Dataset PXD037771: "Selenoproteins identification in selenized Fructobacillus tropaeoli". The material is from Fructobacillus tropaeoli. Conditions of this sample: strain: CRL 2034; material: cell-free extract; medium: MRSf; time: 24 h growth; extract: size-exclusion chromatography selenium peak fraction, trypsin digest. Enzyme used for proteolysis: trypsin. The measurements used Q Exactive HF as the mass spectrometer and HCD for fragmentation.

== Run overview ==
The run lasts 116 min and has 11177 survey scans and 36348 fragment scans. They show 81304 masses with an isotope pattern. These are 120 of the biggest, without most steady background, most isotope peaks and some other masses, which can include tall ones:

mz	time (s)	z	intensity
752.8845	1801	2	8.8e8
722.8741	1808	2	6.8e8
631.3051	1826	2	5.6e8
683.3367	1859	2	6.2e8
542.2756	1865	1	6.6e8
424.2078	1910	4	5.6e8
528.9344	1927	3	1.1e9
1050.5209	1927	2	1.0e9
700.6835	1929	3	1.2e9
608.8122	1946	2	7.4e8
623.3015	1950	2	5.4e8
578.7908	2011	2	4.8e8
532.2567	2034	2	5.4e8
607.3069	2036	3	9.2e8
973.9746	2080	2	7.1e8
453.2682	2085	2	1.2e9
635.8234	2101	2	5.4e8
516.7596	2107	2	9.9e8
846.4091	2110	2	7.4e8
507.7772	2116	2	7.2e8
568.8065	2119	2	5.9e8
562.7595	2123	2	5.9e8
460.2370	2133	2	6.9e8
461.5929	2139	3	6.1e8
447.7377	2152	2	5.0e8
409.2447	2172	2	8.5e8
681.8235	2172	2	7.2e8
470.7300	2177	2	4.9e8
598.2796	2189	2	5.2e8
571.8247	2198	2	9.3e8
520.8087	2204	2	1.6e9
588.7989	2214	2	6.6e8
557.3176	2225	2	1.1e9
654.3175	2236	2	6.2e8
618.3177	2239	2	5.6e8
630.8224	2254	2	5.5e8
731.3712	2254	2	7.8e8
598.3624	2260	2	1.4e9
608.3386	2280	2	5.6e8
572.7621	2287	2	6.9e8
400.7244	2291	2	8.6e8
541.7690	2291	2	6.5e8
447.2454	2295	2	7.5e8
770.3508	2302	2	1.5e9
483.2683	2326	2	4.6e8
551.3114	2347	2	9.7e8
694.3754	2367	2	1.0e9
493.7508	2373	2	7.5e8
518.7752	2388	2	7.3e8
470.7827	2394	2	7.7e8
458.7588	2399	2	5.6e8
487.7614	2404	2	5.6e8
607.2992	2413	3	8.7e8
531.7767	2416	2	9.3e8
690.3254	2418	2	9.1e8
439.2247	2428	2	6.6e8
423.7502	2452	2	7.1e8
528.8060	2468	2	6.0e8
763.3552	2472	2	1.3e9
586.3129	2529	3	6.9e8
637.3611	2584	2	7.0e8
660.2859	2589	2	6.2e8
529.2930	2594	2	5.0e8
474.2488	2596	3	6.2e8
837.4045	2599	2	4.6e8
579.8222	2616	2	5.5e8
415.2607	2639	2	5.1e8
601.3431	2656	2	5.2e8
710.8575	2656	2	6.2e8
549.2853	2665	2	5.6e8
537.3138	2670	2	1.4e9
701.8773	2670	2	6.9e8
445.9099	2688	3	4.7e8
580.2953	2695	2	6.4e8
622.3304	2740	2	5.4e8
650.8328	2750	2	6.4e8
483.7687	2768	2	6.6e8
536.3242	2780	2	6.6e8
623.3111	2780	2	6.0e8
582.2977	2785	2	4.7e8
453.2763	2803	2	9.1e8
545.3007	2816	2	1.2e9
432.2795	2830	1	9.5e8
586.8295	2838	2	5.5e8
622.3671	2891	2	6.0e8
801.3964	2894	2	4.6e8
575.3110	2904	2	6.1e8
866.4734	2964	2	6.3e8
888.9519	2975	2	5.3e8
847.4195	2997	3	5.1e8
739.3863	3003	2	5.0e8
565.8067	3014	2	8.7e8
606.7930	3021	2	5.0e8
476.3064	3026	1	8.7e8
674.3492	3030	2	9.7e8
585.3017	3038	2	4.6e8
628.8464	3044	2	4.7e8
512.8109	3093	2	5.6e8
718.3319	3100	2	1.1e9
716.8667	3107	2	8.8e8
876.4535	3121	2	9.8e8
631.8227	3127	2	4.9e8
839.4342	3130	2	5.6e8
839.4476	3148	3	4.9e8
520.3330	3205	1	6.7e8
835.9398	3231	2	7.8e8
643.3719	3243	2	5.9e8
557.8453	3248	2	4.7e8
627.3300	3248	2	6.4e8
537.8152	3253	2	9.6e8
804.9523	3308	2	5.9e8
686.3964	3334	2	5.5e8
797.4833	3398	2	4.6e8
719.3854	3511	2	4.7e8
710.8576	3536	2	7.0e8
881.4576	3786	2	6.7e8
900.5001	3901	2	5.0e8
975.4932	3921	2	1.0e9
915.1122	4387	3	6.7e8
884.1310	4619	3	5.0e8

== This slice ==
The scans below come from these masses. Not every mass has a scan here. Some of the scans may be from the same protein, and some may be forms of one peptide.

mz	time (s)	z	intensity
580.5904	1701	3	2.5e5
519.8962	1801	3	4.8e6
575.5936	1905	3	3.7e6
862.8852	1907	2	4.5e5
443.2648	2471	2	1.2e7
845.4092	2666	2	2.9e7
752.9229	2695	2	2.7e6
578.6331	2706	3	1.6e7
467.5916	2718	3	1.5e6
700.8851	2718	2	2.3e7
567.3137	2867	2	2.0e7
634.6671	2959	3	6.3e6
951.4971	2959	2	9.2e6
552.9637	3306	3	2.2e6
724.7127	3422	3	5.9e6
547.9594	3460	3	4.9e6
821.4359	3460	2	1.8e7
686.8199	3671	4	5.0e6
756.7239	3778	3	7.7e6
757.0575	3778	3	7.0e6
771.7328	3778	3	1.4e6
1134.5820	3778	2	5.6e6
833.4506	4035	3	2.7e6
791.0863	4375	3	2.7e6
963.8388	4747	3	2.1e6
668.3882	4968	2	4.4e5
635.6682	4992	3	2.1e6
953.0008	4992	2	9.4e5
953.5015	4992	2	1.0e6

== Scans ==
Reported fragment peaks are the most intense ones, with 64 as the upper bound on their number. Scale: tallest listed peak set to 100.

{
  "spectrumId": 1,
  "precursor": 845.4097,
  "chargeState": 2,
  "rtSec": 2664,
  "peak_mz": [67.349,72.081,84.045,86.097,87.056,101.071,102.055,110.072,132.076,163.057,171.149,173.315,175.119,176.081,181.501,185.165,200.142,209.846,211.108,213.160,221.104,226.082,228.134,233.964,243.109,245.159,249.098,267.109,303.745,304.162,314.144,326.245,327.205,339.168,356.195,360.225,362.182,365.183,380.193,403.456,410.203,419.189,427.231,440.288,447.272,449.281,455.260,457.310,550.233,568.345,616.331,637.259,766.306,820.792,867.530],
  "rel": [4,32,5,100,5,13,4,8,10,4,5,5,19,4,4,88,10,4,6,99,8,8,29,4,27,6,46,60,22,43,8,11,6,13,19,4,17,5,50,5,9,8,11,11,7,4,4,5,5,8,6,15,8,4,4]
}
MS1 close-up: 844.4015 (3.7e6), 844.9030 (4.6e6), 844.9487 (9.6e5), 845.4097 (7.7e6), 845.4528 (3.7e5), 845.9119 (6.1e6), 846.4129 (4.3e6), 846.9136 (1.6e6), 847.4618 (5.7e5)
Peak assignments: immonium L/I 86.097, b2 213.160, a2 185.165, y2 304.162, immonium V 72.081, internal LN 228.134, internal NQ 243.109, internal LNQ 356.195, y1 175.119, y5 637.259, immonium Q 101.071, b3 326.245, internal LNQA 427.231, b4 440.288, internal LN-28 200.142, b5 568.345, y6 766.306, internal NQA 314.144, y3 419.189, internal VLN 327.205, y4 550.233, immonium N 87.056, immonium E-18 84.045, internal VLNQ 455.260, immonium E 102.055
Best match: LVLNQAGEVESMDER
Match probability: 99%
Alternative assignments: none
Source protein: Zinc metalloprotease (R53137_KAKDMLNK_00558, A0ABN9YP90)

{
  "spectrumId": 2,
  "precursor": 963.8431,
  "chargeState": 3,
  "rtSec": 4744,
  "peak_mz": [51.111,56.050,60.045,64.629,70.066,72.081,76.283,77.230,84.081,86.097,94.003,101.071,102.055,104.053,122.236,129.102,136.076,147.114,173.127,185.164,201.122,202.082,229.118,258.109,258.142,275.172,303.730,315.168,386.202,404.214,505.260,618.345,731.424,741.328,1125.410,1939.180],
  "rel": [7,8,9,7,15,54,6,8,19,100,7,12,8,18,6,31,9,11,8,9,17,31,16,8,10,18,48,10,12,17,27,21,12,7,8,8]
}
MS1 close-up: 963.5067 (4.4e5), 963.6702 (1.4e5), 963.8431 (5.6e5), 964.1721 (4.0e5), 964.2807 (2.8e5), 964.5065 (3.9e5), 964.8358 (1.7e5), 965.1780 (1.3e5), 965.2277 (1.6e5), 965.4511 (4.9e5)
Peak assignments: immonium L/I 86.097, immonium V 72.081, y1-18 129.102, b2 202.082, y4 505.260, y5 618.345, immonium K-17 84.081, immonium M 104.053, y2 275.172, y3 404.214, internal SL 201.122, internal VE 229.118, y6 731.424, y3-18 386.202, immonium Q 101.071, y1 147.114, b3 315.168, y2-17 258.142, a1 60.045, internal SL-28 173.127, immonium E 102.055, internal EQ 258.109
Best match: SNLENGQLKEEMSLVEIATAILTEQK as its M+1 isotope
Match probability: 80%
Alternative assignments: SNLEN[Deamidated]GQLKEEMSLVEIATAILTEQK (10%)
Either deamidation, or the instrument picked a heavier isotope.
Source protein: Probable DNA-directed RNA polymerase subunit delta (rpoE, A0A3F3GYY6)

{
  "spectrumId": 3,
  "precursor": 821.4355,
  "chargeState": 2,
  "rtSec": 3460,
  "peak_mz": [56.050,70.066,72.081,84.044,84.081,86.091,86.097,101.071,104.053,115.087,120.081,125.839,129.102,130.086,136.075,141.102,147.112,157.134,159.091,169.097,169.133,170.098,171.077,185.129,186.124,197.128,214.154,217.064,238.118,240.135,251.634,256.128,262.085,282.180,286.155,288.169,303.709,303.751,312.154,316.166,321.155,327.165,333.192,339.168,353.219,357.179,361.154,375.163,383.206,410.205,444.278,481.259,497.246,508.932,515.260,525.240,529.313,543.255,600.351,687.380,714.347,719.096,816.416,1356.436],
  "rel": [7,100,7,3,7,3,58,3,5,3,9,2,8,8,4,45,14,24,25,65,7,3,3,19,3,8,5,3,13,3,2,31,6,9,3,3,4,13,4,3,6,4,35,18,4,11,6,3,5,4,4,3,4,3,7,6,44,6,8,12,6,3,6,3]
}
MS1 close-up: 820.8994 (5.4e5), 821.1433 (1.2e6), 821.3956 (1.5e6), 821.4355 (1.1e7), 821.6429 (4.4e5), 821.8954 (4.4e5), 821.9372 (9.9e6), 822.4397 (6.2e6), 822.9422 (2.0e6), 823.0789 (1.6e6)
Peak assignments: immonium P 70.066, internal AP 169.097, immonium L/I 86.097, internal AP-28 141.102, y4 529.313, y2 333.192, internal PAS 256.128, immonium W 159.091, a2 157.134, b2 185.129, y1 147.112, internal PAS-18 238.118, y6 687.380, internal PAST 357.179, b3 282.180, y1-17 130.086, y1-18 129.102, y5 600.351, internal PV 197.128, internal PV-28 169.133, immonium K-17 84.081, immonium V 72.081, y7 816.416, internal PASTW 543.255, internal PVW 383.206, b4 353.219, internal APAS 327.165, internal APA 240.135, internal STW 375.163, y2-17 316.166, immonium E-18 84.044, internal WV 286.155
Best match: IAPASTWVESAPVWK
Match probability: 99%
Alternative assignments: none
Source protein: Zinc metalloprotease (R53137_KAKDMLNK_00558, A0ABN9YP90)

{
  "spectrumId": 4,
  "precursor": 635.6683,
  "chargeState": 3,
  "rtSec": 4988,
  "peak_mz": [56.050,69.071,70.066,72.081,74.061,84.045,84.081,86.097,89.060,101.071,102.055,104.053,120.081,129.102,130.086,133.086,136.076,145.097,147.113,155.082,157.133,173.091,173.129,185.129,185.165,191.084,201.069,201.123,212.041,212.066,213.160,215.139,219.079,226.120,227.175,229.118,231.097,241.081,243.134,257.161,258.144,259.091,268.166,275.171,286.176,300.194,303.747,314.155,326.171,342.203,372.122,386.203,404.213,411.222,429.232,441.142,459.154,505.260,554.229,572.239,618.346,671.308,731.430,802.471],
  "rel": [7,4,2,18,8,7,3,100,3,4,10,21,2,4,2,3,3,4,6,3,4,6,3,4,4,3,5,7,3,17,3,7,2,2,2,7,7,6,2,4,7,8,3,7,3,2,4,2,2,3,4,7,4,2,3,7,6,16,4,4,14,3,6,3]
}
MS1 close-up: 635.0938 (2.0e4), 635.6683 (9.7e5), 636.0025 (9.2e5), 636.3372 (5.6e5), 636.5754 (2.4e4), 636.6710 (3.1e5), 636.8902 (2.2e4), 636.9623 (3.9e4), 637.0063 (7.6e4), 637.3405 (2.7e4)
Peak assignments: immonium L/I 86.097, immonium M 104.053, immonium V 72.081, y4 505.260, y5 618.346, a1 102.055, y1^2 74.061, b2 259.091, internal SL 201.123, internal VE 229.118, y2 275.171, y3-18 386.203, y2-17 258.144, internal LT 215.139, a2 231.097, immonium E-18 84.045, y1 147.113, internal AT 173.091, y6 731.430, b2-18 241.081, b4-18 459.154, internal MS-18 201.069, internal IA-28 157.133, internal AT-28 145.097, y1-18 129.102, y2-18 257.161, b5-18 572.239, b3-18 372.122, immonium Q 101.071, y3 404.213, internal LV-28 185.165, internal IA 185.129, internal MS-28 191.084, internal LVE 342.203, internal IAT-18 268.166, b6-18 671.308, internal LV 213.160, internal SLVE 429.232, internal IAT 286.176, internal SL-28 173.129, internal AT-18 155.082, immonium K-17 84.081, y7 802.471, y1-17 130.086, internal IL 227.175, internal MS 219.079, internal EI 243.134, internal SLV 300.194
Best match: EEMSLVEIATAILTEQK
Match probability: 99%
Alternative assignments: none
Source protein: Probable DNA-directed RNA polymerase subunit delta (rpoE, A0A3F3GYY6)

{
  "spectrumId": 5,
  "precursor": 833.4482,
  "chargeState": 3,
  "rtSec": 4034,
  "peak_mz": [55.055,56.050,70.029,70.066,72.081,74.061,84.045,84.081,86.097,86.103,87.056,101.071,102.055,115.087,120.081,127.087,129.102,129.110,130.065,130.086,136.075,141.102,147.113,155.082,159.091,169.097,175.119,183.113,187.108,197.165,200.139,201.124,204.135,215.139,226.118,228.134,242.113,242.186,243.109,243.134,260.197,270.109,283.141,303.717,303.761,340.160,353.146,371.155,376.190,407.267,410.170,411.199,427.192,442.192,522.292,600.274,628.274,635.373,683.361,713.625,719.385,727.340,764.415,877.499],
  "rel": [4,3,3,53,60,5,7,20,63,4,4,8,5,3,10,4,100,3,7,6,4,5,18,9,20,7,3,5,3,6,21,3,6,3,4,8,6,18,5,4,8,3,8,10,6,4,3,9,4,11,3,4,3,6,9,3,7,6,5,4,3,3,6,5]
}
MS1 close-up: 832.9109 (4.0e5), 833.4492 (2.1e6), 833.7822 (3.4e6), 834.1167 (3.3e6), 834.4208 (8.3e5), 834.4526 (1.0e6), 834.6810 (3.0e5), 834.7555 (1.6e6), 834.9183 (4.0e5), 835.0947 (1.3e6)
Peak assignments: y1-18 129.102, immonium L/I 86.097, immonium V 72.081, immonium P 70.066, internal QV-28 200.139, immonium W 159.091, immonium K-17 84.081, b2 242.186, y1 147.113, y3 407.267, immonium F 120.081, internal PG 155.082, internal PGSE 371.155, y4 522.292, immonium Q 101.071, y2 260.197, internal PAN 283.141, internal QV 228.134, internal PA 169.097, internal PGSEAW 628.274, immonium E-18 84.045, y5 635.373, y1-17 130.086, internal PGSEA 442.192, internal PGS 242.113, y3^2 204.135, y6 764.415, internal NQ 243.109, b7 683.361, internal PA-28 141.102, immonium E 102.055, y1^2 74.061, y7 877.499, internal LE 243.134, internal GPAN 340.160, internal PG-28 127.087, internal PANQ 411.199, immonium N 87.056, internal GPA 226.118, internal VS 187.108, internal LE-28 215.139
Best match: KIPGSEAWVSGPANQVLELDFLK
Match probability: 90%
Alternative assignments: none
Source protein: NADH-flavin reductase (YwnB) (FTRO_0012410, A0A3F3GYL7)

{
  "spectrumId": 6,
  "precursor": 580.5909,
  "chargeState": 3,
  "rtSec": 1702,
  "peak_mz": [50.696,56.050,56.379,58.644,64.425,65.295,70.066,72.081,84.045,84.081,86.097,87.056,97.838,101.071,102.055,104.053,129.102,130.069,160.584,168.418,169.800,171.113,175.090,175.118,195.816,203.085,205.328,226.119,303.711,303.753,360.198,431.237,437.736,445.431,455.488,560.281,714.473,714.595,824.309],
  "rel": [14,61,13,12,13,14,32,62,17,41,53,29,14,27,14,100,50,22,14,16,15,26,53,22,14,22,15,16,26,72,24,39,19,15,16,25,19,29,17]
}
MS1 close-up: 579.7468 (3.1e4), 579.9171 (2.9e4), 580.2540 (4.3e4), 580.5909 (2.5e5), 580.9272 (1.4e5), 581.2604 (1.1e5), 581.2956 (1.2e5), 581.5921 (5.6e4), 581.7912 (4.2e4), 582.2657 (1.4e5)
Peak assignments: immonium M 104.053, a2 175.090, immonium L/I 86.097, immonium K-17 84.081, y4 431.237, immonium Q 101.071, y5 560.281, y3 360.198, y1 175.118, b2 203.085, immonium E-18 84.045, immonium E 102.055
Best match: MASEM[Oxidation]EKDELEAGQR
Match probability: 85%
Alternative assignments: none
Source protein: Zinc metalloprotease (R53137_KAKDMLNK_00558, A0ABN9YP90)

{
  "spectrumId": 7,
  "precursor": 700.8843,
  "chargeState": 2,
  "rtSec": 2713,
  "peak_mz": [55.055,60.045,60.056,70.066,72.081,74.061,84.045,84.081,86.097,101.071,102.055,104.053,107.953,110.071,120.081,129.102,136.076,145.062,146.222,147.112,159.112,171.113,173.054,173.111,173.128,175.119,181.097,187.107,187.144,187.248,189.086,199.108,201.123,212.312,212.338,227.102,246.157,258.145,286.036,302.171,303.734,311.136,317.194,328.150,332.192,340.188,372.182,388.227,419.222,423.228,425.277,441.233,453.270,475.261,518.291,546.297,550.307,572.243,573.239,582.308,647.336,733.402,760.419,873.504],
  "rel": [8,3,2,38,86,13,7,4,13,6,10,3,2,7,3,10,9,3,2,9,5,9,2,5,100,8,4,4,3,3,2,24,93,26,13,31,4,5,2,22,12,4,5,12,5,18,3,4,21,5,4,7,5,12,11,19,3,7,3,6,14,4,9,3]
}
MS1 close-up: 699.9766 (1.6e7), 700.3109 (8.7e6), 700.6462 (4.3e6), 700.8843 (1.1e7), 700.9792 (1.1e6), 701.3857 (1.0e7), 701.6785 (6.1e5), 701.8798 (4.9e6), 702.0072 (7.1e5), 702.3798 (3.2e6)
Peak assignments: a2 173.128, b2 201.123, immonium V 72.081, immonium P 70.066, internal PE 227.102, internal TP 199.108, b3 302.171, y4 419.222, internal PEL 340.188, y6 647.336, a1 74.061, immonium L/I 86.097, internal TPE 328.150, y5 518.291, y1-18 129.102, immonium E 102.055, y1 147.112, y7 760.419, internal TP-28 171.113, internal TPEL 441.233, immonium E-18 84.045, immonium Q 101.071, internal PELIE 582.308, y3 332.192, internal VS-28 159.112, internal PELI 453.270, y2-17 258.145, immonium K-17 84.081, internal VS 187.107, internal TP-18 181.097, y10^2 550.307, y8 873.504, immonium S 60.045, internal SG 145.062
Best match: TVTPELIEVSGQK
Match probability: 99%
Alternative assignments: none
Source protein: Zinc metalloprotease (R53137_KAKDMLNK_00558, A0ABN9YP90)
Likely interfering peptide: HADTFYGDDDVESVASAAAR/3 at m/z 699.64, with y1 175.119, y2 246.157, y3 317.194, y4 388.227, y5 475.261, y6 546.297, b5 572.243

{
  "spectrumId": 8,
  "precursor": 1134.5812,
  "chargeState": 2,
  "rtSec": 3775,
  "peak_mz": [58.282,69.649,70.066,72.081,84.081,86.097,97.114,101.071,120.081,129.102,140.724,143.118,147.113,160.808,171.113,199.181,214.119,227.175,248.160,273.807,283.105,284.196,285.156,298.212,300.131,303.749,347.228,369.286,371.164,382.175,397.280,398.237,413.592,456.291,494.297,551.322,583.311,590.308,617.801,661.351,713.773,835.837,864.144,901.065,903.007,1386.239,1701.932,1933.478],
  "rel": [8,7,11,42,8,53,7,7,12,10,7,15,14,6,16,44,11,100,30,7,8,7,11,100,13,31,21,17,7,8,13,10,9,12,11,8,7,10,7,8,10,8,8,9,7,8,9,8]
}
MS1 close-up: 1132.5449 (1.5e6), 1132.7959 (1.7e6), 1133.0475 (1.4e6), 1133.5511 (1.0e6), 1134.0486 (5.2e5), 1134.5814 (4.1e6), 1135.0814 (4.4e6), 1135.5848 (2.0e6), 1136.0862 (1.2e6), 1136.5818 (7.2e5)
Peak assignments: b3 298.212, b2 227.175, immonium L/I 86.097, a2 199.181, immonium V 72.081, y2 248.160, y3 347.228, a4 369.286, internal AV 171.113, internal AV-28 143.118, y1 147.113, internal NGQ 300.131, b4 397.280, immonium F 120.081, internal AVN 285.156, internal VN 214.119, b5-17 494.297, y5 590.308, internal LAVN 398.237, y1-18 129.102, y6 661.351, b6-17 551.322, immonium K-17 84.081, internal LAV 284.196, immonium Q 101.071
Best match: ILAVNGQSVQSFTDFANEVTK
Match probability: 90%
Alternative assignments: none
Source protein: Zinc metalloprotease (R53137_KAKDMLNK_00558, A0ABN9YP90)

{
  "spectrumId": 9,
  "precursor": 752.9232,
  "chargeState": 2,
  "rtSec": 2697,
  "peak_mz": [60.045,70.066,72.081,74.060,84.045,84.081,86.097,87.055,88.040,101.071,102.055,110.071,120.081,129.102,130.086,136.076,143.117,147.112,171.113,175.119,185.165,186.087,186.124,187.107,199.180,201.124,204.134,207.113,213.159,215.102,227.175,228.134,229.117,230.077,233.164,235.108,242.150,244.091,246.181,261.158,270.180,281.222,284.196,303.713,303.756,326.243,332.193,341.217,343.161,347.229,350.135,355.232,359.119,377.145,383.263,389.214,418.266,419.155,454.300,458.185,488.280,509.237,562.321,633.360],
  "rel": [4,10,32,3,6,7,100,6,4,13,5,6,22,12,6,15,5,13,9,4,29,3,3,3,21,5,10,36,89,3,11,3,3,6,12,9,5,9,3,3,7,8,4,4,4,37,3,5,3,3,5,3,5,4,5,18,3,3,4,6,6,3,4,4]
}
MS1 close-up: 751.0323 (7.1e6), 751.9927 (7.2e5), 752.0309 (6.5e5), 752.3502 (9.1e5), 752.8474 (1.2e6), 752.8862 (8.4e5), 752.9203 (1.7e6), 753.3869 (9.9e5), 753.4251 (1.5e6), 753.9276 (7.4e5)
Peak assignments: immonium L/I 86.097, b2 213.159, b3 326.243, immonium V 72.081, a2 185.165, internal LI-28 199.180, y1 147.112, y1-18 129.102, internal LI 227.175, internal IG 171.113, immonium K-17 84.081, y1-17 130.086, internal TV 201.124, internal IG-28 143.117, internal IGA 242.150, y6 562.321, internal IIG 284.196, immonium S 60.045, y7 633.360, internal IIGA 355.232, immonium T 74.060, y2 246.181, y4 418.266, y3 347.229
Best match: VLIIGATGM[Oxidation]AGSATVK
Match probability: 99%
Alternative assignments: none
Source protein: NADH-flavin reductase (YwnB) (FTRO_0012410, A0A3F3GYL7)

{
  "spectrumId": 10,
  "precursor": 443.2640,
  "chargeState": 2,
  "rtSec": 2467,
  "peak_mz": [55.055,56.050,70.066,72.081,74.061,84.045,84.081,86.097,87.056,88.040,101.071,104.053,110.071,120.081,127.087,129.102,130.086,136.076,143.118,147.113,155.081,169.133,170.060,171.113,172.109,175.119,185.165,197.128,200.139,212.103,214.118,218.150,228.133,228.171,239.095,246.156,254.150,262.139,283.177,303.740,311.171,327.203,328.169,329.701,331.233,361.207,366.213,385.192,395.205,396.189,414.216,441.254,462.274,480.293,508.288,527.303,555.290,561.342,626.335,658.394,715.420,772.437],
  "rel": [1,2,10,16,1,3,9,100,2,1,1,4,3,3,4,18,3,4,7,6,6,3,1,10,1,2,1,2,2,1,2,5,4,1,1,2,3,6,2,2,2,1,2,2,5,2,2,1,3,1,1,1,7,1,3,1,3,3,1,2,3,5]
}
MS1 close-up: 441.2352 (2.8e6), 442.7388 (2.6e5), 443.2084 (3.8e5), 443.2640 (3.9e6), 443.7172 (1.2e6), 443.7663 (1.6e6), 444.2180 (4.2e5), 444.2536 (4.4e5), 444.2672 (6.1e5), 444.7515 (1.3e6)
Peak assignments: immonium L/I 86.097, y1-18 129.102, immonium V 72.081, b2 171.113, immonium P 70.066, immonium K-17 84.081, y4 462.274, a2 143.118, internal GP 155.081, y1 147.113, y8 772.437, y2 218.150, y3 331.233, internal GP-28 127.087, b3 228.133, immonium M 104.053, y5 561.342, internal PV-28 169.133, y1-17 130.086, internal GPV 254.150, y7 715.420, b6 555.290, internal GGPV 311.171, a3 200.139, internal PV 197.128, y6^2 329.701, internal PVM 328.169, y6 658.394, internal GGP 212.103, internal PVML 441.254, a6 527.303, internal GPVM 385.192
Best match: LGGPVMLAK
Match probability: 99%
Alternative assignments: none
Source protein: a variant or close relative of Zinc metalloprotease (R53137_KAKDMLNK_00558, A0ABN9YP90)

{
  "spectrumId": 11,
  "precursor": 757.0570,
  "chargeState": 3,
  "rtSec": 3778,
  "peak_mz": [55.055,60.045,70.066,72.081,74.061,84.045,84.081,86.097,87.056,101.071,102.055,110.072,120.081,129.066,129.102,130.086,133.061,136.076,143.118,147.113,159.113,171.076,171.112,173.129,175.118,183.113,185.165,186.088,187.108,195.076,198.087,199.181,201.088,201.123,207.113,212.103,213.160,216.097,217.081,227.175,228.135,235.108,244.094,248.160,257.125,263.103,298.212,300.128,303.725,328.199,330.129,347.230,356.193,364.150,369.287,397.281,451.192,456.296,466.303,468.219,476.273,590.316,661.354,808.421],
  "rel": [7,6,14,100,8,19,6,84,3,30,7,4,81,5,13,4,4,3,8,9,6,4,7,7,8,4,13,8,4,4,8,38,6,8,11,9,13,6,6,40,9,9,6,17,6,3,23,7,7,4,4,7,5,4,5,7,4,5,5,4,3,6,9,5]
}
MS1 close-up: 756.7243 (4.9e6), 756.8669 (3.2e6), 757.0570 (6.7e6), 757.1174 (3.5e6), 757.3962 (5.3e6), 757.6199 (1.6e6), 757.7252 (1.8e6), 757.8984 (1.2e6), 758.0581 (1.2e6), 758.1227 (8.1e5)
Peak assignments: immonium V 72.081, immonium L/I 86.097, immonium F 120.081, b2 227.175, a2 199.181, immonium Q 101.071, b3 298.212, immonium E-18 84.045, y2 248.160, y1-18 129.102, internal SF-28 207.113, y6 661.354, internal VQ 228.135, internal SF 235.108, y1 147.113, internal AV-28 143.118, internal VT 201.123, y1^2 74.061, internal QS-18 198.087, internal GQ 186.088, y3 347.230, internal VT-28 173.129, internal AV 171.112, immonium E 102.055, b4 397.281, y5 590.316, immonium S 60.045, internal TD 217.081, internal SV-28 159.113, immonium K-17 84.081, internal QS 216.097, internal NE 244.094, a4 369.287, y7 808.421, y1-17 130.086, internal VT-18 183.113, internal SV 187.108, internal FTD 364.150, immonium N 87.056, internal DF 263.103, y4 476.273
Best match: ILAVNGQSVQSFTDFANEVTK as its M+1 isotope
Match probability: 98%
Alternative assignments: none
Source protein: Zinc metalloprotease (R53137_KAKDMLNK_00558, A0ABN9YP90)

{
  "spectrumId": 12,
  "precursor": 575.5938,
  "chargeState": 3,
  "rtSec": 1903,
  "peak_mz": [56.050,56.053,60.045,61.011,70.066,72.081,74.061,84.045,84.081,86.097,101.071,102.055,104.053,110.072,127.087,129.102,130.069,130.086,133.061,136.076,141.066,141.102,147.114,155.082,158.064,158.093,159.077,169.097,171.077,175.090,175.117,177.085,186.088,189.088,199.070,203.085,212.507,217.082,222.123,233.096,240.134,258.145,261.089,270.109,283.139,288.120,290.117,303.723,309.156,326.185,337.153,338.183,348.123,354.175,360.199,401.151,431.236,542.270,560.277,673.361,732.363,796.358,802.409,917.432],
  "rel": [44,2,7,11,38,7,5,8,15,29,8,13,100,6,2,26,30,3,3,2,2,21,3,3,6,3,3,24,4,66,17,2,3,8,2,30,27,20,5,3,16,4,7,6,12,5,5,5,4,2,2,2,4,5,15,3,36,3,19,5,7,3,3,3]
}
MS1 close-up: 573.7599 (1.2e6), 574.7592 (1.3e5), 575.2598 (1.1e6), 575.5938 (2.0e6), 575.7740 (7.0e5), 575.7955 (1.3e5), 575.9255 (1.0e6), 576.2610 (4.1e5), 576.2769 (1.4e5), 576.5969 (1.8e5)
Peak assignments: immonium M 104.053, a2 175.090, y4 431.236, b2 203.085, immonium L/I 86.097, internal SE 217.082, y5 560.277, y1 175.117, internal EK-18 240.134, y3 360.199, immonium K-17 84.081, immonium E 102.055, immonium E-18 84.045, internal SE-28 189.088, immonium Q 101.071, internal EM 261.089, immonium S 60.045, internal ASE-18 270.109, b3 290.117, y6 673.361, internal ASE 288.120, internal SEM 348.123, internal EK 258.145, internal GQ 186.088, internal AS 159.077, y5-18 542.270, y7 802.409, y8 917.432, b4-18 401.151, y1-17 158.093, internal EM-28 233.096, internal AS-18 141.066, internal SE-18 199.070
Best match: MASEMEKDELEAGQR as its M+1 isotope
Match probability: 99%
Alternative assignments: none
Source protein: Zinc metalloprotease (R53137_KAKDMLNK_00558, A0ABN9YP90)

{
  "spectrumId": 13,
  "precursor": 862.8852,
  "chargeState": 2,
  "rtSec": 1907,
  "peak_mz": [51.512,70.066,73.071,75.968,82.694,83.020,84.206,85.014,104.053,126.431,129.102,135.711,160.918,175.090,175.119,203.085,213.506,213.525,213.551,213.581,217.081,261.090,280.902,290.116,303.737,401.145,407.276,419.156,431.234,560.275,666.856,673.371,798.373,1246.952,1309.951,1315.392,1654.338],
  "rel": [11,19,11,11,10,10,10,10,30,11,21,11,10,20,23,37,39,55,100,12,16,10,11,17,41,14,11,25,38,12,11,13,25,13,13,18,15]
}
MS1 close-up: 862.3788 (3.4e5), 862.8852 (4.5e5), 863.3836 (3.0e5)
Peak assignments: y4 431.234, b2 203.085, immonium M 104.053, b4 419.156, y1 175.119, a2 175.090, b3 290.116, b4-18 401.145, y6 673.371, y5 560.275
Best match: MASEMEKDELEAGQR as its M+1 isotope
Match probability: 99%
Alternative assignments: none
Source protein: Zinc metalloprotease (R53137_KAKDMLNK_00558, A0ABN9YP90)

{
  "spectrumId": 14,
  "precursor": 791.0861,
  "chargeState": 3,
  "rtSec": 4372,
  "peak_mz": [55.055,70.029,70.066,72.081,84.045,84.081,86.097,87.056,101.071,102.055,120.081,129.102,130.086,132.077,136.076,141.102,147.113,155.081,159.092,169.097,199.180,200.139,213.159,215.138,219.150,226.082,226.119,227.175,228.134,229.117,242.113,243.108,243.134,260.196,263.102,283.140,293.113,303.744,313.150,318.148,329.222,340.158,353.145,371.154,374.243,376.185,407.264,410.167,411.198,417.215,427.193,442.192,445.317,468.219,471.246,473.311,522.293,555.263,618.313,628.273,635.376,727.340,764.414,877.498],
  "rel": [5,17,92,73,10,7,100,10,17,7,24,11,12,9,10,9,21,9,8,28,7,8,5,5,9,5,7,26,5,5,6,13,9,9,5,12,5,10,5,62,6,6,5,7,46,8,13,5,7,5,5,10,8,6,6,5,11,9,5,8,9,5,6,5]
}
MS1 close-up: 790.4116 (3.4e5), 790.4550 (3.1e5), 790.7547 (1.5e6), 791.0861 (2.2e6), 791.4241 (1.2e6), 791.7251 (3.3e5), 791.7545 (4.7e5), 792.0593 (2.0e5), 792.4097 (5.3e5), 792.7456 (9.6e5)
Peak assignments: immonium L/I 86.097, immonium P 70.066, immonium V 72.081, internal PA 169.097, immonium F 120.081, y1 147.113, immonium Q 101.071, y3 407.264, internal NQ 243.108, internal PAN 283.140, y1-17 130.086, y4 522.293, y1-18 129.102, immonium E-18 84.045, internal PGSEA 442.192, immonium N 87.056, internal PG 155.081, y5 635.376, internal LE 243.134, internal PA-28 141.102, y2 260.196, immonium W 159.092, internal LDF 376.185, internal PGSEAW 628.273, internal QV-28 200.139, immonium K-17 84.081, internal GPA 226.119, internal PGSE 371.154, internal PANQ 411.198, immonium E 102.055, internal PGS 242.113, internal GPAN 340.158, y6 764.414, internal LELD 471.246, internal QV 228.134, internal SGPA 313.150, y7 877.498, internal LE-28 215.138, internal LD 229.117, internal VL 213.159, internal DF 263.102
Best match: IPGSEAWVSGPANQVLELDFLK as its M+1 isotope
Match probability: 90%
Alternative assignments: none
Source protein: NADH-flavin reductase (YwnB) (FTRO_0012410, A0A3F3GYL7)

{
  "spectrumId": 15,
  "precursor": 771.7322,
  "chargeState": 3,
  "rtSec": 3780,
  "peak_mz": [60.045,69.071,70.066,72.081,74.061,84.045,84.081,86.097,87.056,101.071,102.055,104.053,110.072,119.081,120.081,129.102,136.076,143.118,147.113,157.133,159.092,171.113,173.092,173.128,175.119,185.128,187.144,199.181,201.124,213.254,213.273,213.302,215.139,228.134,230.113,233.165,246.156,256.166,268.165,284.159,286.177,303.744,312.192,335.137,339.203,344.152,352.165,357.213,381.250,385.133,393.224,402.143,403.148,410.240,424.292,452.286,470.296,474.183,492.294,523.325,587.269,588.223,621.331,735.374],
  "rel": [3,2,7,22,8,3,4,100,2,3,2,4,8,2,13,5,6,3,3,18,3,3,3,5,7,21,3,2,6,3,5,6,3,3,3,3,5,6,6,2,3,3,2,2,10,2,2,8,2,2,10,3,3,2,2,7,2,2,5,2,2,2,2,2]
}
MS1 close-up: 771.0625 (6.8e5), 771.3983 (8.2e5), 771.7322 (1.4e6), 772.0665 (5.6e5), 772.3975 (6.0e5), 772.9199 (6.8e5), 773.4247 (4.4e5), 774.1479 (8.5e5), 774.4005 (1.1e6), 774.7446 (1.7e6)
Peak assignments: nothing assigned
Best match: unknown

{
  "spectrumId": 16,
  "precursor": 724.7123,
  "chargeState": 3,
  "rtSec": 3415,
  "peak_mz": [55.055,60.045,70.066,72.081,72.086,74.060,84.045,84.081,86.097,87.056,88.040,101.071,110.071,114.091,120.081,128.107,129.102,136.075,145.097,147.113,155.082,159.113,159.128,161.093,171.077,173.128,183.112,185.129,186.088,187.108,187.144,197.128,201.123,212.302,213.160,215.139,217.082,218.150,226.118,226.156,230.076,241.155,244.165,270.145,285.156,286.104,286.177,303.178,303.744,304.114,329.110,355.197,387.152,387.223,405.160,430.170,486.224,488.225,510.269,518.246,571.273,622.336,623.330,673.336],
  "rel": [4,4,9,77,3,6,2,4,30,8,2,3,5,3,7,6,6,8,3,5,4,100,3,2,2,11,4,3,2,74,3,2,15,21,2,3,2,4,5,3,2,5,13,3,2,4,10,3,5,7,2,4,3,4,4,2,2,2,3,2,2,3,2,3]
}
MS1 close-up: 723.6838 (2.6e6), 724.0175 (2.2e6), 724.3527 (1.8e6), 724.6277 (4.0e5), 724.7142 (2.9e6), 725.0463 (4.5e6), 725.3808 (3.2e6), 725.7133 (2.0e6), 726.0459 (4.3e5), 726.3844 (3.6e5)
Peak assignments: a2 159.113, immonium V 72.081, b2 187.108, immonium L/I 86.097, internal VT 201.123, y2 244.165, internal VT-28 173.128, b3 286.177, immonium P 70.066, immonium N 87.056, immonium Y 136.075, internal TSD 304.114, y1^2 74.060, y1-18 129.102, y1 147.113, immonium H 110.071, internal TSD-18 286.104, y3-18 355.197, internal VT-18 183.112, immonium K-17 84.081, b4 387.223, internal TSDT 405.160, a1 60.045, internal TL 215.139, internal LA 185.129, y5 673.336, internal TL-28 187.144, y4 510.269, y2-18 226.156, internal ANV 285.156, internal AN 186.088, internal EYH 430.170, internal VL 213.160, immonium E-18 84.045, internal TL-18 197.128, internal DT 217.082, b6-18 571.273, immonium D 88.040
Best match: SVVTSDTLANVLVAEYHEPK
Match probability: 90%
Alternative assignments: none
Source protein: NADH-flavin reductase (YwnB) (FTRO_0012410, A0A3F3GYL7)

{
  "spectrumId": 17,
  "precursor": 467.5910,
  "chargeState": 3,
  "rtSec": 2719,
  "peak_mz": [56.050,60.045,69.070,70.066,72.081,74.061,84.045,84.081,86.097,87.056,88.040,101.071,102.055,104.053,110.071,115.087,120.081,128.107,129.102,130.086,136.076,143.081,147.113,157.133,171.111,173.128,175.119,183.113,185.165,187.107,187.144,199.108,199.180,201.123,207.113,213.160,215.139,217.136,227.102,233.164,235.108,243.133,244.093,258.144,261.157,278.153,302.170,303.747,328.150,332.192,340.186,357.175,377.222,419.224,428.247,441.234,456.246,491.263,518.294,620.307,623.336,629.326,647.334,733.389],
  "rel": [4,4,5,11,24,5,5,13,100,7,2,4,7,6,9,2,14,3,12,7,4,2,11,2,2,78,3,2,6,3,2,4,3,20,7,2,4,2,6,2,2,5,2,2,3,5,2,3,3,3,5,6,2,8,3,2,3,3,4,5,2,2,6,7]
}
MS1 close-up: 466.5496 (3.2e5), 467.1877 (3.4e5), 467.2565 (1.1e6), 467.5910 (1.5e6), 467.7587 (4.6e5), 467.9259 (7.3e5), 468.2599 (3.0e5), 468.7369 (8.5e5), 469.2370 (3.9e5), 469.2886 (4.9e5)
The same neutral mass as scan 7, at another charge and at about the same time. Shared peaks include that scan's b2, b3, y1, y3, y4, y5 and y6.
Peak assignments: immonium L/I 86.097, a2 173.128, immonium V 72.081, b2 201.123, immonium K-17 84.081, y1-18 129.102, y1 147.113, immonium P 70.066, y4 419.224, y1-17 130.086, immonium E 102.055, internal PE 227.102, y6 647.334, immonium E-18 84.045, internal PEL 340.186, internal EL 243.133, y1^2 74.061, immonium Q 101.071, immonium S 60.045, internal TP 199.108, y5 518.294, internal EL-28 215.139, internal VS 187.107, y3 332.192, internal TPE 328.150, y8-18^2 428.247, b2-18 183.113, internal TP-28 171.111, y2-17 258.144, b6-18 623.336, y6-18 629.326, internal TPEL 441.234, b3 302.170
Best match: TVTPELIEVSGQK
Match probability: 99%
Alternative assignments: none
Source protein: Zinc metalloprotease (R53137_KAKDMLNK_00558, A0ABN9YP90)
Likely interfering peptide: SIIENVMK/2 at m/z 467.26, with y2 278.153, y3 377.222, y4 491.263, y5 620.307, y6 733.389

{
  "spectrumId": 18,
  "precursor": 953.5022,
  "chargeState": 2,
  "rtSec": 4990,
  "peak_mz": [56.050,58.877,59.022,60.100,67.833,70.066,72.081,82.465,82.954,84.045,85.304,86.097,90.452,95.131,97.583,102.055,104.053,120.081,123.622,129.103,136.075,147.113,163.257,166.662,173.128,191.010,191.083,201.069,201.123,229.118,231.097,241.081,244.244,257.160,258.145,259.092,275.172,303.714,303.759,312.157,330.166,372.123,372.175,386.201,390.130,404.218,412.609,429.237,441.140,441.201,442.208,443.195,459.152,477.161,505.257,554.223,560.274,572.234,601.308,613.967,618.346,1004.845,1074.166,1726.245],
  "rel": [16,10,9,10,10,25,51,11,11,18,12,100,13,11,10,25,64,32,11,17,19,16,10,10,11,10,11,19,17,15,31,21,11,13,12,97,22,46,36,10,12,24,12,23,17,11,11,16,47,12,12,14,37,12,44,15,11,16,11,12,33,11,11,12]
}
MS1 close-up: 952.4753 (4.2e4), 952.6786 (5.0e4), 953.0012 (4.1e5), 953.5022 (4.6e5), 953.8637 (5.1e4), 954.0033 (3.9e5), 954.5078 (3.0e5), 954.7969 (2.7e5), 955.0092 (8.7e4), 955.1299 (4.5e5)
Peak assignments: immonium L/I 86.097, b2 259.092, immonium M 104.053, immonium V 72.081, y4 505.257, b4-18 459.152, y5 618.346, a2 231.097, a1 102.055, b3-18 372.123, y3-18 386.201, y2 275.172, b2-18 241.081, immonium E-18 84.045, b3 390.130, internal SL 201.123, y1-18 129.103, internal SLVE 429.237, y1 147.113, b5-18 572.234, internal VE 229.118, y2-18 257.160, b4 477.161, y2-17 258.145, y5-17 601.308, internal SL-28 173.128, y3 404.218
Best match: EEMSLVEIATAILTEQK as its M+1 isotope
Match probability: 99%
Alternative assignments: none
Source protein: Probable DNA-directed RNA polymerase subunit delta (rpoE, A0A3F3GYY6)

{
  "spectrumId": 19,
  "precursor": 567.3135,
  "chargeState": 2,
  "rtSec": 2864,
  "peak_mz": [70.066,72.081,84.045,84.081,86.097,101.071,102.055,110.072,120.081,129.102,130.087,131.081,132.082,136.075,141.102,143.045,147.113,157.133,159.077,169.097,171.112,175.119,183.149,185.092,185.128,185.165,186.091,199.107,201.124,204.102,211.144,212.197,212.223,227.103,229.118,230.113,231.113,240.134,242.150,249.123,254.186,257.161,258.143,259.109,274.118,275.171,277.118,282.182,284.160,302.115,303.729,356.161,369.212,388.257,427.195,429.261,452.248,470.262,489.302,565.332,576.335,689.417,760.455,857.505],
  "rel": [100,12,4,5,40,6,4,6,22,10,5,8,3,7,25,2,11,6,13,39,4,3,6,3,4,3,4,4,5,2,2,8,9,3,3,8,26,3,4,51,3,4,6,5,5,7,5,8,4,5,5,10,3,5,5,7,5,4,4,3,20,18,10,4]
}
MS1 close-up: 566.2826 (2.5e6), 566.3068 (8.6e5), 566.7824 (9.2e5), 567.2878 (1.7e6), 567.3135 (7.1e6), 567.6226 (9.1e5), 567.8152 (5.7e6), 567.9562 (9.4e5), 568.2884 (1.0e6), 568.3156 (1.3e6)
Peak assignments: immonium P 70.066, a2 249.123, immonium L/I 86.097, internal PA 169.097, internal PA-28 141.102, immonium F 120.081, y5 576.335, y6 689.417, y1 147.113, y7 760.455, y1-18 129.102, b3-18 356.161, internal PAI 282.182, y8^2 429.261, y2 275.171, y2-17 258.143, immonium Q 101.071, internal AI-28 157.133, b2 277.118, y3 388.257, internal IS 201.124, y1-17 130.087, immonium K-17 84.081, b2-18 259.109, b4-18 427.195, immonium E-18 84.045, y2-18 257.161, y8 857.505, a1 102.055, y4 489.302, internal LQ 242.150, internal AI 185.128, internal PAIST 470.262, internal PAIS 369.212
Best match: EFPAISTLQK
Match probability: 99%
Alternative assignments: none
Source protein: NADH-flavin reductase (YwnB) (FTRO_0012410, A0A3F3GYL7)

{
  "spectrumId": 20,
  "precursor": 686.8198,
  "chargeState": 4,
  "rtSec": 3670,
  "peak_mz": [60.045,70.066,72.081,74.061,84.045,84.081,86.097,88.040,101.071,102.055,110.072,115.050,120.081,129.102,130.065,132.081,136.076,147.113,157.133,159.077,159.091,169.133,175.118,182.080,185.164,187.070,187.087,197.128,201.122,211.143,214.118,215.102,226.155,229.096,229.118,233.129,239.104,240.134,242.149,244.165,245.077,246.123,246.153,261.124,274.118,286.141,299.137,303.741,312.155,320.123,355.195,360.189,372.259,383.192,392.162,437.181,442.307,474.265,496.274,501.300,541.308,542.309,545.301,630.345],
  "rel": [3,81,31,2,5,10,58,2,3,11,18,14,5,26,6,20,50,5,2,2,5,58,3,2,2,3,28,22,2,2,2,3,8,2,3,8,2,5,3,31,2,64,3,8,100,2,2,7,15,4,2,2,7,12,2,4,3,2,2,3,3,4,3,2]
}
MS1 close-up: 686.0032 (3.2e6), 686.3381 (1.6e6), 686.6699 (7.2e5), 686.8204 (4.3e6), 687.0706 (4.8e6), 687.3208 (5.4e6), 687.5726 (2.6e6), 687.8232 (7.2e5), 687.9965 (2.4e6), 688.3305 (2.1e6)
Peak assignments: b2 274.118, immonium P 70.066, a2 246.123, internal PV-28 169.133, immonium L/I 86.097, immonium Y 136.076, y2 244.165, immonium V 72.081, y1-18 129.102, internal PV 197.128, immonium H 110.072, internal PVD 312.155, internal PVDA 383.192, immonium E 102.055, immonium K-17 84.081, internal YP 261.124, y2-18 226.155, internal YP-28 233.129, y3 372.259, immonium E-18 84.045, y1 147.113, immonium W 159.091, b3 437.181, internal VD 215.102, a1 60.045, y4 501.300, internal ID 229.118, internal DA 187.070, y4-18^2 242.149, internal DE 245.077, immonium D 88.040, internal YPV 360.189, internal PVDAI 496.274, internal DA-28 159.077, y5 630.345, internal EKP 355.195, internal VDA 286.141, internal SI 201.122, y1^2 74.061
Best match: SWYPVDAIDESIHEIDDEEEKPK
Match probability: 90%
Alternative assignments: none
Source protein: Probable DNA-directed RNA polymerase subunit delta (rpoE, A0A3F3GYY6)

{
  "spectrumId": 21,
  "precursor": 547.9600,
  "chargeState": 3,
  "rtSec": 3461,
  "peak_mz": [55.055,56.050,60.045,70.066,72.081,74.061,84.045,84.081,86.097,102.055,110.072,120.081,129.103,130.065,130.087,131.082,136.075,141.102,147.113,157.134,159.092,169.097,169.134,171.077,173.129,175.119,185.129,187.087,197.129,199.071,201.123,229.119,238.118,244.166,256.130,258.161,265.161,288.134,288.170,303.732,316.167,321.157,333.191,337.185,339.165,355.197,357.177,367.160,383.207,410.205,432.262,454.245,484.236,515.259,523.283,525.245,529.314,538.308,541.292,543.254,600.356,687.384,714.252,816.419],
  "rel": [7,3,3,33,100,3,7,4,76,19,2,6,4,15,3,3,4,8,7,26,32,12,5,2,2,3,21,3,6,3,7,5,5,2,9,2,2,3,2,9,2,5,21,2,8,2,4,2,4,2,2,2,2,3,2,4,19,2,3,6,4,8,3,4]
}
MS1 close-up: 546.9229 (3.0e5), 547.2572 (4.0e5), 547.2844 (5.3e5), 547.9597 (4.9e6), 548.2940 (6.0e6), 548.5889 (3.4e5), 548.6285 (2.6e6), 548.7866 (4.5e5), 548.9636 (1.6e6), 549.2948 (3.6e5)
Same neutral mass as scan 3, in a different charge state and at about the same time. The peaks in common include scan 3's b2, y1, y2, y4, y5, y6 and y7.
Peak assignments: immonium V 72.081, immonium L/I 86.097, immonium P 70.066, immonium W 159.092, a2 157.134, b2 185.129, y2 333.191, immonium E 102.055, y4 529.314, internal AP 169.097, internal PAS 256.130, internal AP-28 141.102, y6 687.384, immonium E-18 84.045, internal VE-28 201.123, y1 147.113, internal PASTW 543.254, internal PV 197.129, internal VE 229.119, internal PV-28 169.134, internal PAS-18 238.118, y5 600.356, internal PVW 383.207, y7 816.419, immonium K-17 84.081, y1-18 129.103, internal PAST 357.177, y1-17 130.087, y1^2 74.061, b6 541.292, internal TW 288.134, immonium S 60.045, b6-18 523.283, y3 432.262, y4^2 265.161, y2-17 316.167, internal SAPV 355.197, internal APVW 454.245
Best match: IAPASTWVESAPVWK
Match probability: 99%
Alternative assignments: none
Source protein: Zinc metalloprotease (R53137_KAKDMLNK_00558, A0ABN9YP90)

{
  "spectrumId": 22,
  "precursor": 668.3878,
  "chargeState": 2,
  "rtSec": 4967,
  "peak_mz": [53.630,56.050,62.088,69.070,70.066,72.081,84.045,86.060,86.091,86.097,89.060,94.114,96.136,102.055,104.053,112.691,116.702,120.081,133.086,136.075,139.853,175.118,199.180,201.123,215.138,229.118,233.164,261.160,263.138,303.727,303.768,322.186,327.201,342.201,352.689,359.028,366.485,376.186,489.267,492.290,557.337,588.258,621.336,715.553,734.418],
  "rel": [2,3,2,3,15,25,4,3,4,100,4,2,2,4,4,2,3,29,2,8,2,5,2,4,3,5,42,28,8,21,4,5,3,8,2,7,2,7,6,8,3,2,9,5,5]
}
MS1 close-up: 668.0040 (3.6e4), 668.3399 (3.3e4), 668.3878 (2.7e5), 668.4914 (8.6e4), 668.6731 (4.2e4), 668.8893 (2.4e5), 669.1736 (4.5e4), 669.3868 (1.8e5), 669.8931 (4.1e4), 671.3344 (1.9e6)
Peak assignments: immonium L/I 86.097, a2 233.164, immonium F 120.081, b2 261.160, y5 621.336, y4 492.290, internal LDL 342.201, internal FLD 376.186, b4 489.267, y1 175.118, y6 734.418, y2 322.186, internal LD 229.118, internal LD-28 201.123, immonium E-18 84.045, immonium E 102.055
Best match: IFLDLIEGIFR
Match probability: 99%
Alternative assignments: none
Source protein: Zinc metalloprotease (R53137_KAKDMLNK_00558, A0ABN9YP90)

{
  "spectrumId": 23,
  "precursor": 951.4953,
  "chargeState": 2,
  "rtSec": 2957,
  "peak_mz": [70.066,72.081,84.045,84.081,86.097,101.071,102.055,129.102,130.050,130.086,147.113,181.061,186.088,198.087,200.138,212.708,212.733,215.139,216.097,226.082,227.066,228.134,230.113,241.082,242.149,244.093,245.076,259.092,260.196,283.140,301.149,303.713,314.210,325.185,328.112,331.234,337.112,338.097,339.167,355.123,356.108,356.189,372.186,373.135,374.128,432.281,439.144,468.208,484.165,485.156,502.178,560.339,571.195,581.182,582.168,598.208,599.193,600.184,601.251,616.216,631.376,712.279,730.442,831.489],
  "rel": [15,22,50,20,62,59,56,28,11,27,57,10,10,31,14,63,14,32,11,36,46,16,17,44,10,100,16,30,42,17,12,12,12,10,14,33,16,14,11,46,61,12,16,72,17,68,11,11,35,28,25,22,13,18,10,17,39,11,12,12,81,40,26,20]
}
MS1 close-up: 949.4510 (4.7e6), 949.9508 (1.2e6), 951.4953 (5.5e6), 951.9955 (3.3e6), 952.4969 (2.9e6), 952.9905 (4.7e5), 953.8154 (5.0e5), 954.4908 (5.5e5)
Peak assignments: b2 244.093, y6 631.376, b3 373.135, y4 432.281, immonium L/I 86.097, b3-17 356.108, a1 101.071, y1 147.113, immonium E 102.055, immonium E-18 84.045, b3-18 355.123, b2-17 227.066, internal EE-18 241.082, y2 260.196, b6-17 712.279, b5-17 599.193, b2-18 226.082, b4-18 484.165, y3 331.234, internal TL 215.139, internal EE 259.092, y1-18 129.102, b4-17 485.156, y1-17 130.086, y7 730.442, b4 502.178, immonium V 72.081, y5 560.339, immonium K-17 84.081, y8 831.489, internal QT 230.113, b5-18 598.208, internal AQT-18 283.140, internal AQTA 372.186, internal DE 245.076, internal NL 228.134, internal NL-28 200.138, y3-17 314.210, b5 616.216, internal NLQ 356.189, internal AQT 301.149, a2 216.097, internal LQ 242.149
Best match: QDEENLQTLTVAQTAIK
Match probability: 99%
Alternative assignments: none
Source protein: Zinc metalloprotease (R53137_KAKDMLNK_00558, A0ABN9YP90)

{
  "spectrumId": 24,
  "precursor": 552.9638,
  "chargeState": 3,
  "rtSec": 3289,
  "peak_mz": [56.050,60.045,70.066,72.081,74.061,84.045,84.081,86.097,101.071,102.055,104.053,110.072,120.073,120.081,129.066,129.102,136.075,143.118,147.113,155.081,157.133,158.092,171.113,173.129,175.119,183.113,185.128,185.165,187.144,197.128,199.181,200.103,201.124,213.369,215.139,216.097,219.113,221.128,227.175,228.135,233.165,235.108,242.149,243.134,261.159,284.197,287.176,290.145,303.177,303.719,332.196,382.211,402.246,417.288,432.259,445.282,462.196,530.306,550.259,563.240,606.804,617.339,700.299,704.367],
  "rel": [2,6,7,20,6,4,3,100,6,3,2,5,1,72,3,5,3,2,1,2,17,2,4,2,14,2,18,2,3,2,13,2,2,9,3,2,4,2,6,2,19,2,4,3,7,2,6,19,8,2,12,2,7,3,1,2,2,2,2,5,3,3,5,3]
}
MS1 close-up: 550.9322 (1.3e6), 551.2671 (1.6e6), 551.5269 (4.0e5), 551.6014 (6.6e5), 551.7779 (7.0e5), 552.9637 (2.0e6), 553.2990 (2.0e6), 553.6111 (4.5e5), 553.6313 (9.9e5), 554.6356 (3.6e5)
Peak assignments: immonium L/I 86.097, immonium F 120.081, y2 290.145, internal FI-28 233.165, b2 185.128, a2 157.133, y1 175.119, internal IL-28 199.181, b3 332.196, internal FI 261.159, internal IL 227.175, immonium T 74.061, internal GA-28 101.071, immonium S 60.045, y5 563.240, immonium H 110.072, y6 700.299, internal LG 171.113, internal AF 219.113, internal LGA 242.149, internal GA 129.066, a4 417.288, y12^2 606.804, y4 462.196, internal LG-28 143.118, internal GAA 200.103, internal ILG 284.197, internal SL-18 183.113, internal SL 201.124, b4 445.282, internal SL-28 173.129, y1-17 158.092, y11^2 550.259
Best match: LAFILGAASLHTGDDR
Match probability: 99%
Alternative assignments: none
Source protein: NADH-flavin reductase (YwnB) (FTRO_0012410, A0A3F3GYL7)

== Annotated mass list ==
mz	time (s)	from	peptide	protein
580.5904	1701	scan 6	MASEM[Oxidation]EKDELEAGQR	Zinc metalloprotease (A0ABN9YP90)
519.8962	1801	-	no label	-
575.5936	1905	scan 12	MASEMEKDELEAGQR as its M+1 isotope	Zinc metalloprotease (A0ABN9YP90)
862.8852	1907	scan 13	MASEMEKDELEAGQR as its M+1 isotope	Zinc metalloprotease (A0ABN9YP90)
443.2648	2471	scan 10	LGGPVMLAK	a variant or close relative of Zinc metalloprotease (A0ABN9YP90)
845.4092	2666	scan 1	LVLNQAGEVESMDER	Zinc metalloprotease (A0ABN9YP90)
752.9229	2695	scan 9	VLIIGATGM[Oxidation]AGSATVK	NADH-flavin reductase (YwnB) (A0A3F3GYL7)
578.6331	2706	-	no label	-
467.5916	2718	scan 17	TVTPELIEVSGQK	Zinc metalloprotease (A0ABN9YP90)
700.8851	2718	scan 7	TVTPELIEVSGQK	Zinc metalloprotease (A0ABN9YP90)
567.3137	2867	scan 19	EFPAISTLQK	NADH-flavin reductase (YwnB) (A0A3F3GYL7)
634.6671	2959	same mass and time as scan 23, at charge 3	QDEENLQTLTVAQTAIK	Zinc metalloprotease (A0ABN9YP90)
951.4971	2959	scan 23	QDEENLQTLTVAQTAIK	Zinc metalloprotease (A0ABN9YP90)
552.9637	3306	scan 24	LAFILGAASLHTGDDR	NADH-flavin reductase (YwnB) (A0A3F3GYL7)
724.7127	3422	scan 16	SVVTSDTLANVLVAEYHEPK	NADH-flavin reductase (YwnB) (A0A3F3GYL7)
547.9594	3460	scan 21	IAPASTWVESAPVWK	Zinc metalloprotease (A0ABN9YP90)
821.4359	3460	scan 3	IAPASTWVESAPVWK	Zinc metalloprotease (A0ABN9YP90)
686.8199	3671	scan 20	SWYPVDAIDESIHEIDDEEEKPK	rpoE
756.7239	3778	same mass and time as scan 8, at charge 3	ILAVNGQSVQSFTDFANEVTK	Zinc metalloprotease (A0ABN9YP90)
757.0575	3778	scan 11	ILAVNGQSVQSFTDFANEVTK as its M+1 isotope	Zinc metalloprotease (A0ABN9YP90)
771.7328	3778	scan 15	no label	-
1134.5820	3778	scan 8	ILAVNGQSVQSFTDFANEVTK	Zinc metalloprotease (A0ABN9YP90)
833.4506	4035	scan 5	KIPGSEAWVSGPANQVLELDFLK	NADH-flavin reductase (YwnB) (A0A3F3GYL7)
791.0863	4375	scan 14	IPGSEAWVSGPANQVLELDFLK as its M+1 isotope	NADH-flavin reductase (YwnB) (A0A3F3GYL7)
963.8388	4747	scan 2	SNLENGQLKEEMSLVEIATAILTEQK as its M+1 isotope (uncertain)	rpoE
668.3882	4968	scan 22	IFLDLIEGIFR	Zinc metalloprotease (A0ABN9YP90)
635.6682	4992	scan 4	EEMSLVEIATAILTEQK	rpoE
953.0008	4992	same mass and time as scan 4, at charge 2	EEMSLVEIATAILTEQK	rpoE
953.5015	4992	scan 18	EEMSLVEIATAILTEQK as its M+1 isotope	rpoE

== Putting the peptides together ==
- Scans 1, 3, 6, 7, 8, 10, 11, 12, 13, 17, 21, 22 and 23: 8 peptides of Zinc metalloprotease (R53137_KAKDMLNK_00558, A0ABN9YP90) or of its close relatives.
- Scans 2, 4, 18 and 20: 3 peptides of Probable DNA-directed RNA polymerase subunit delta (rpoE, A0A3F3GYY6). These scans cover residues 2-27 and 79-101 of its 186 residues.
- Scans 5, 9, 14, 16, 19 and 24: 6 peptides of NADH-flavin reductase (YwnB) (FTRO_0012410, A0A3F3GYL7). These scans cover residues 3-18, 43-52, 100-115, 124-146 and 186-205 of its 216 residues.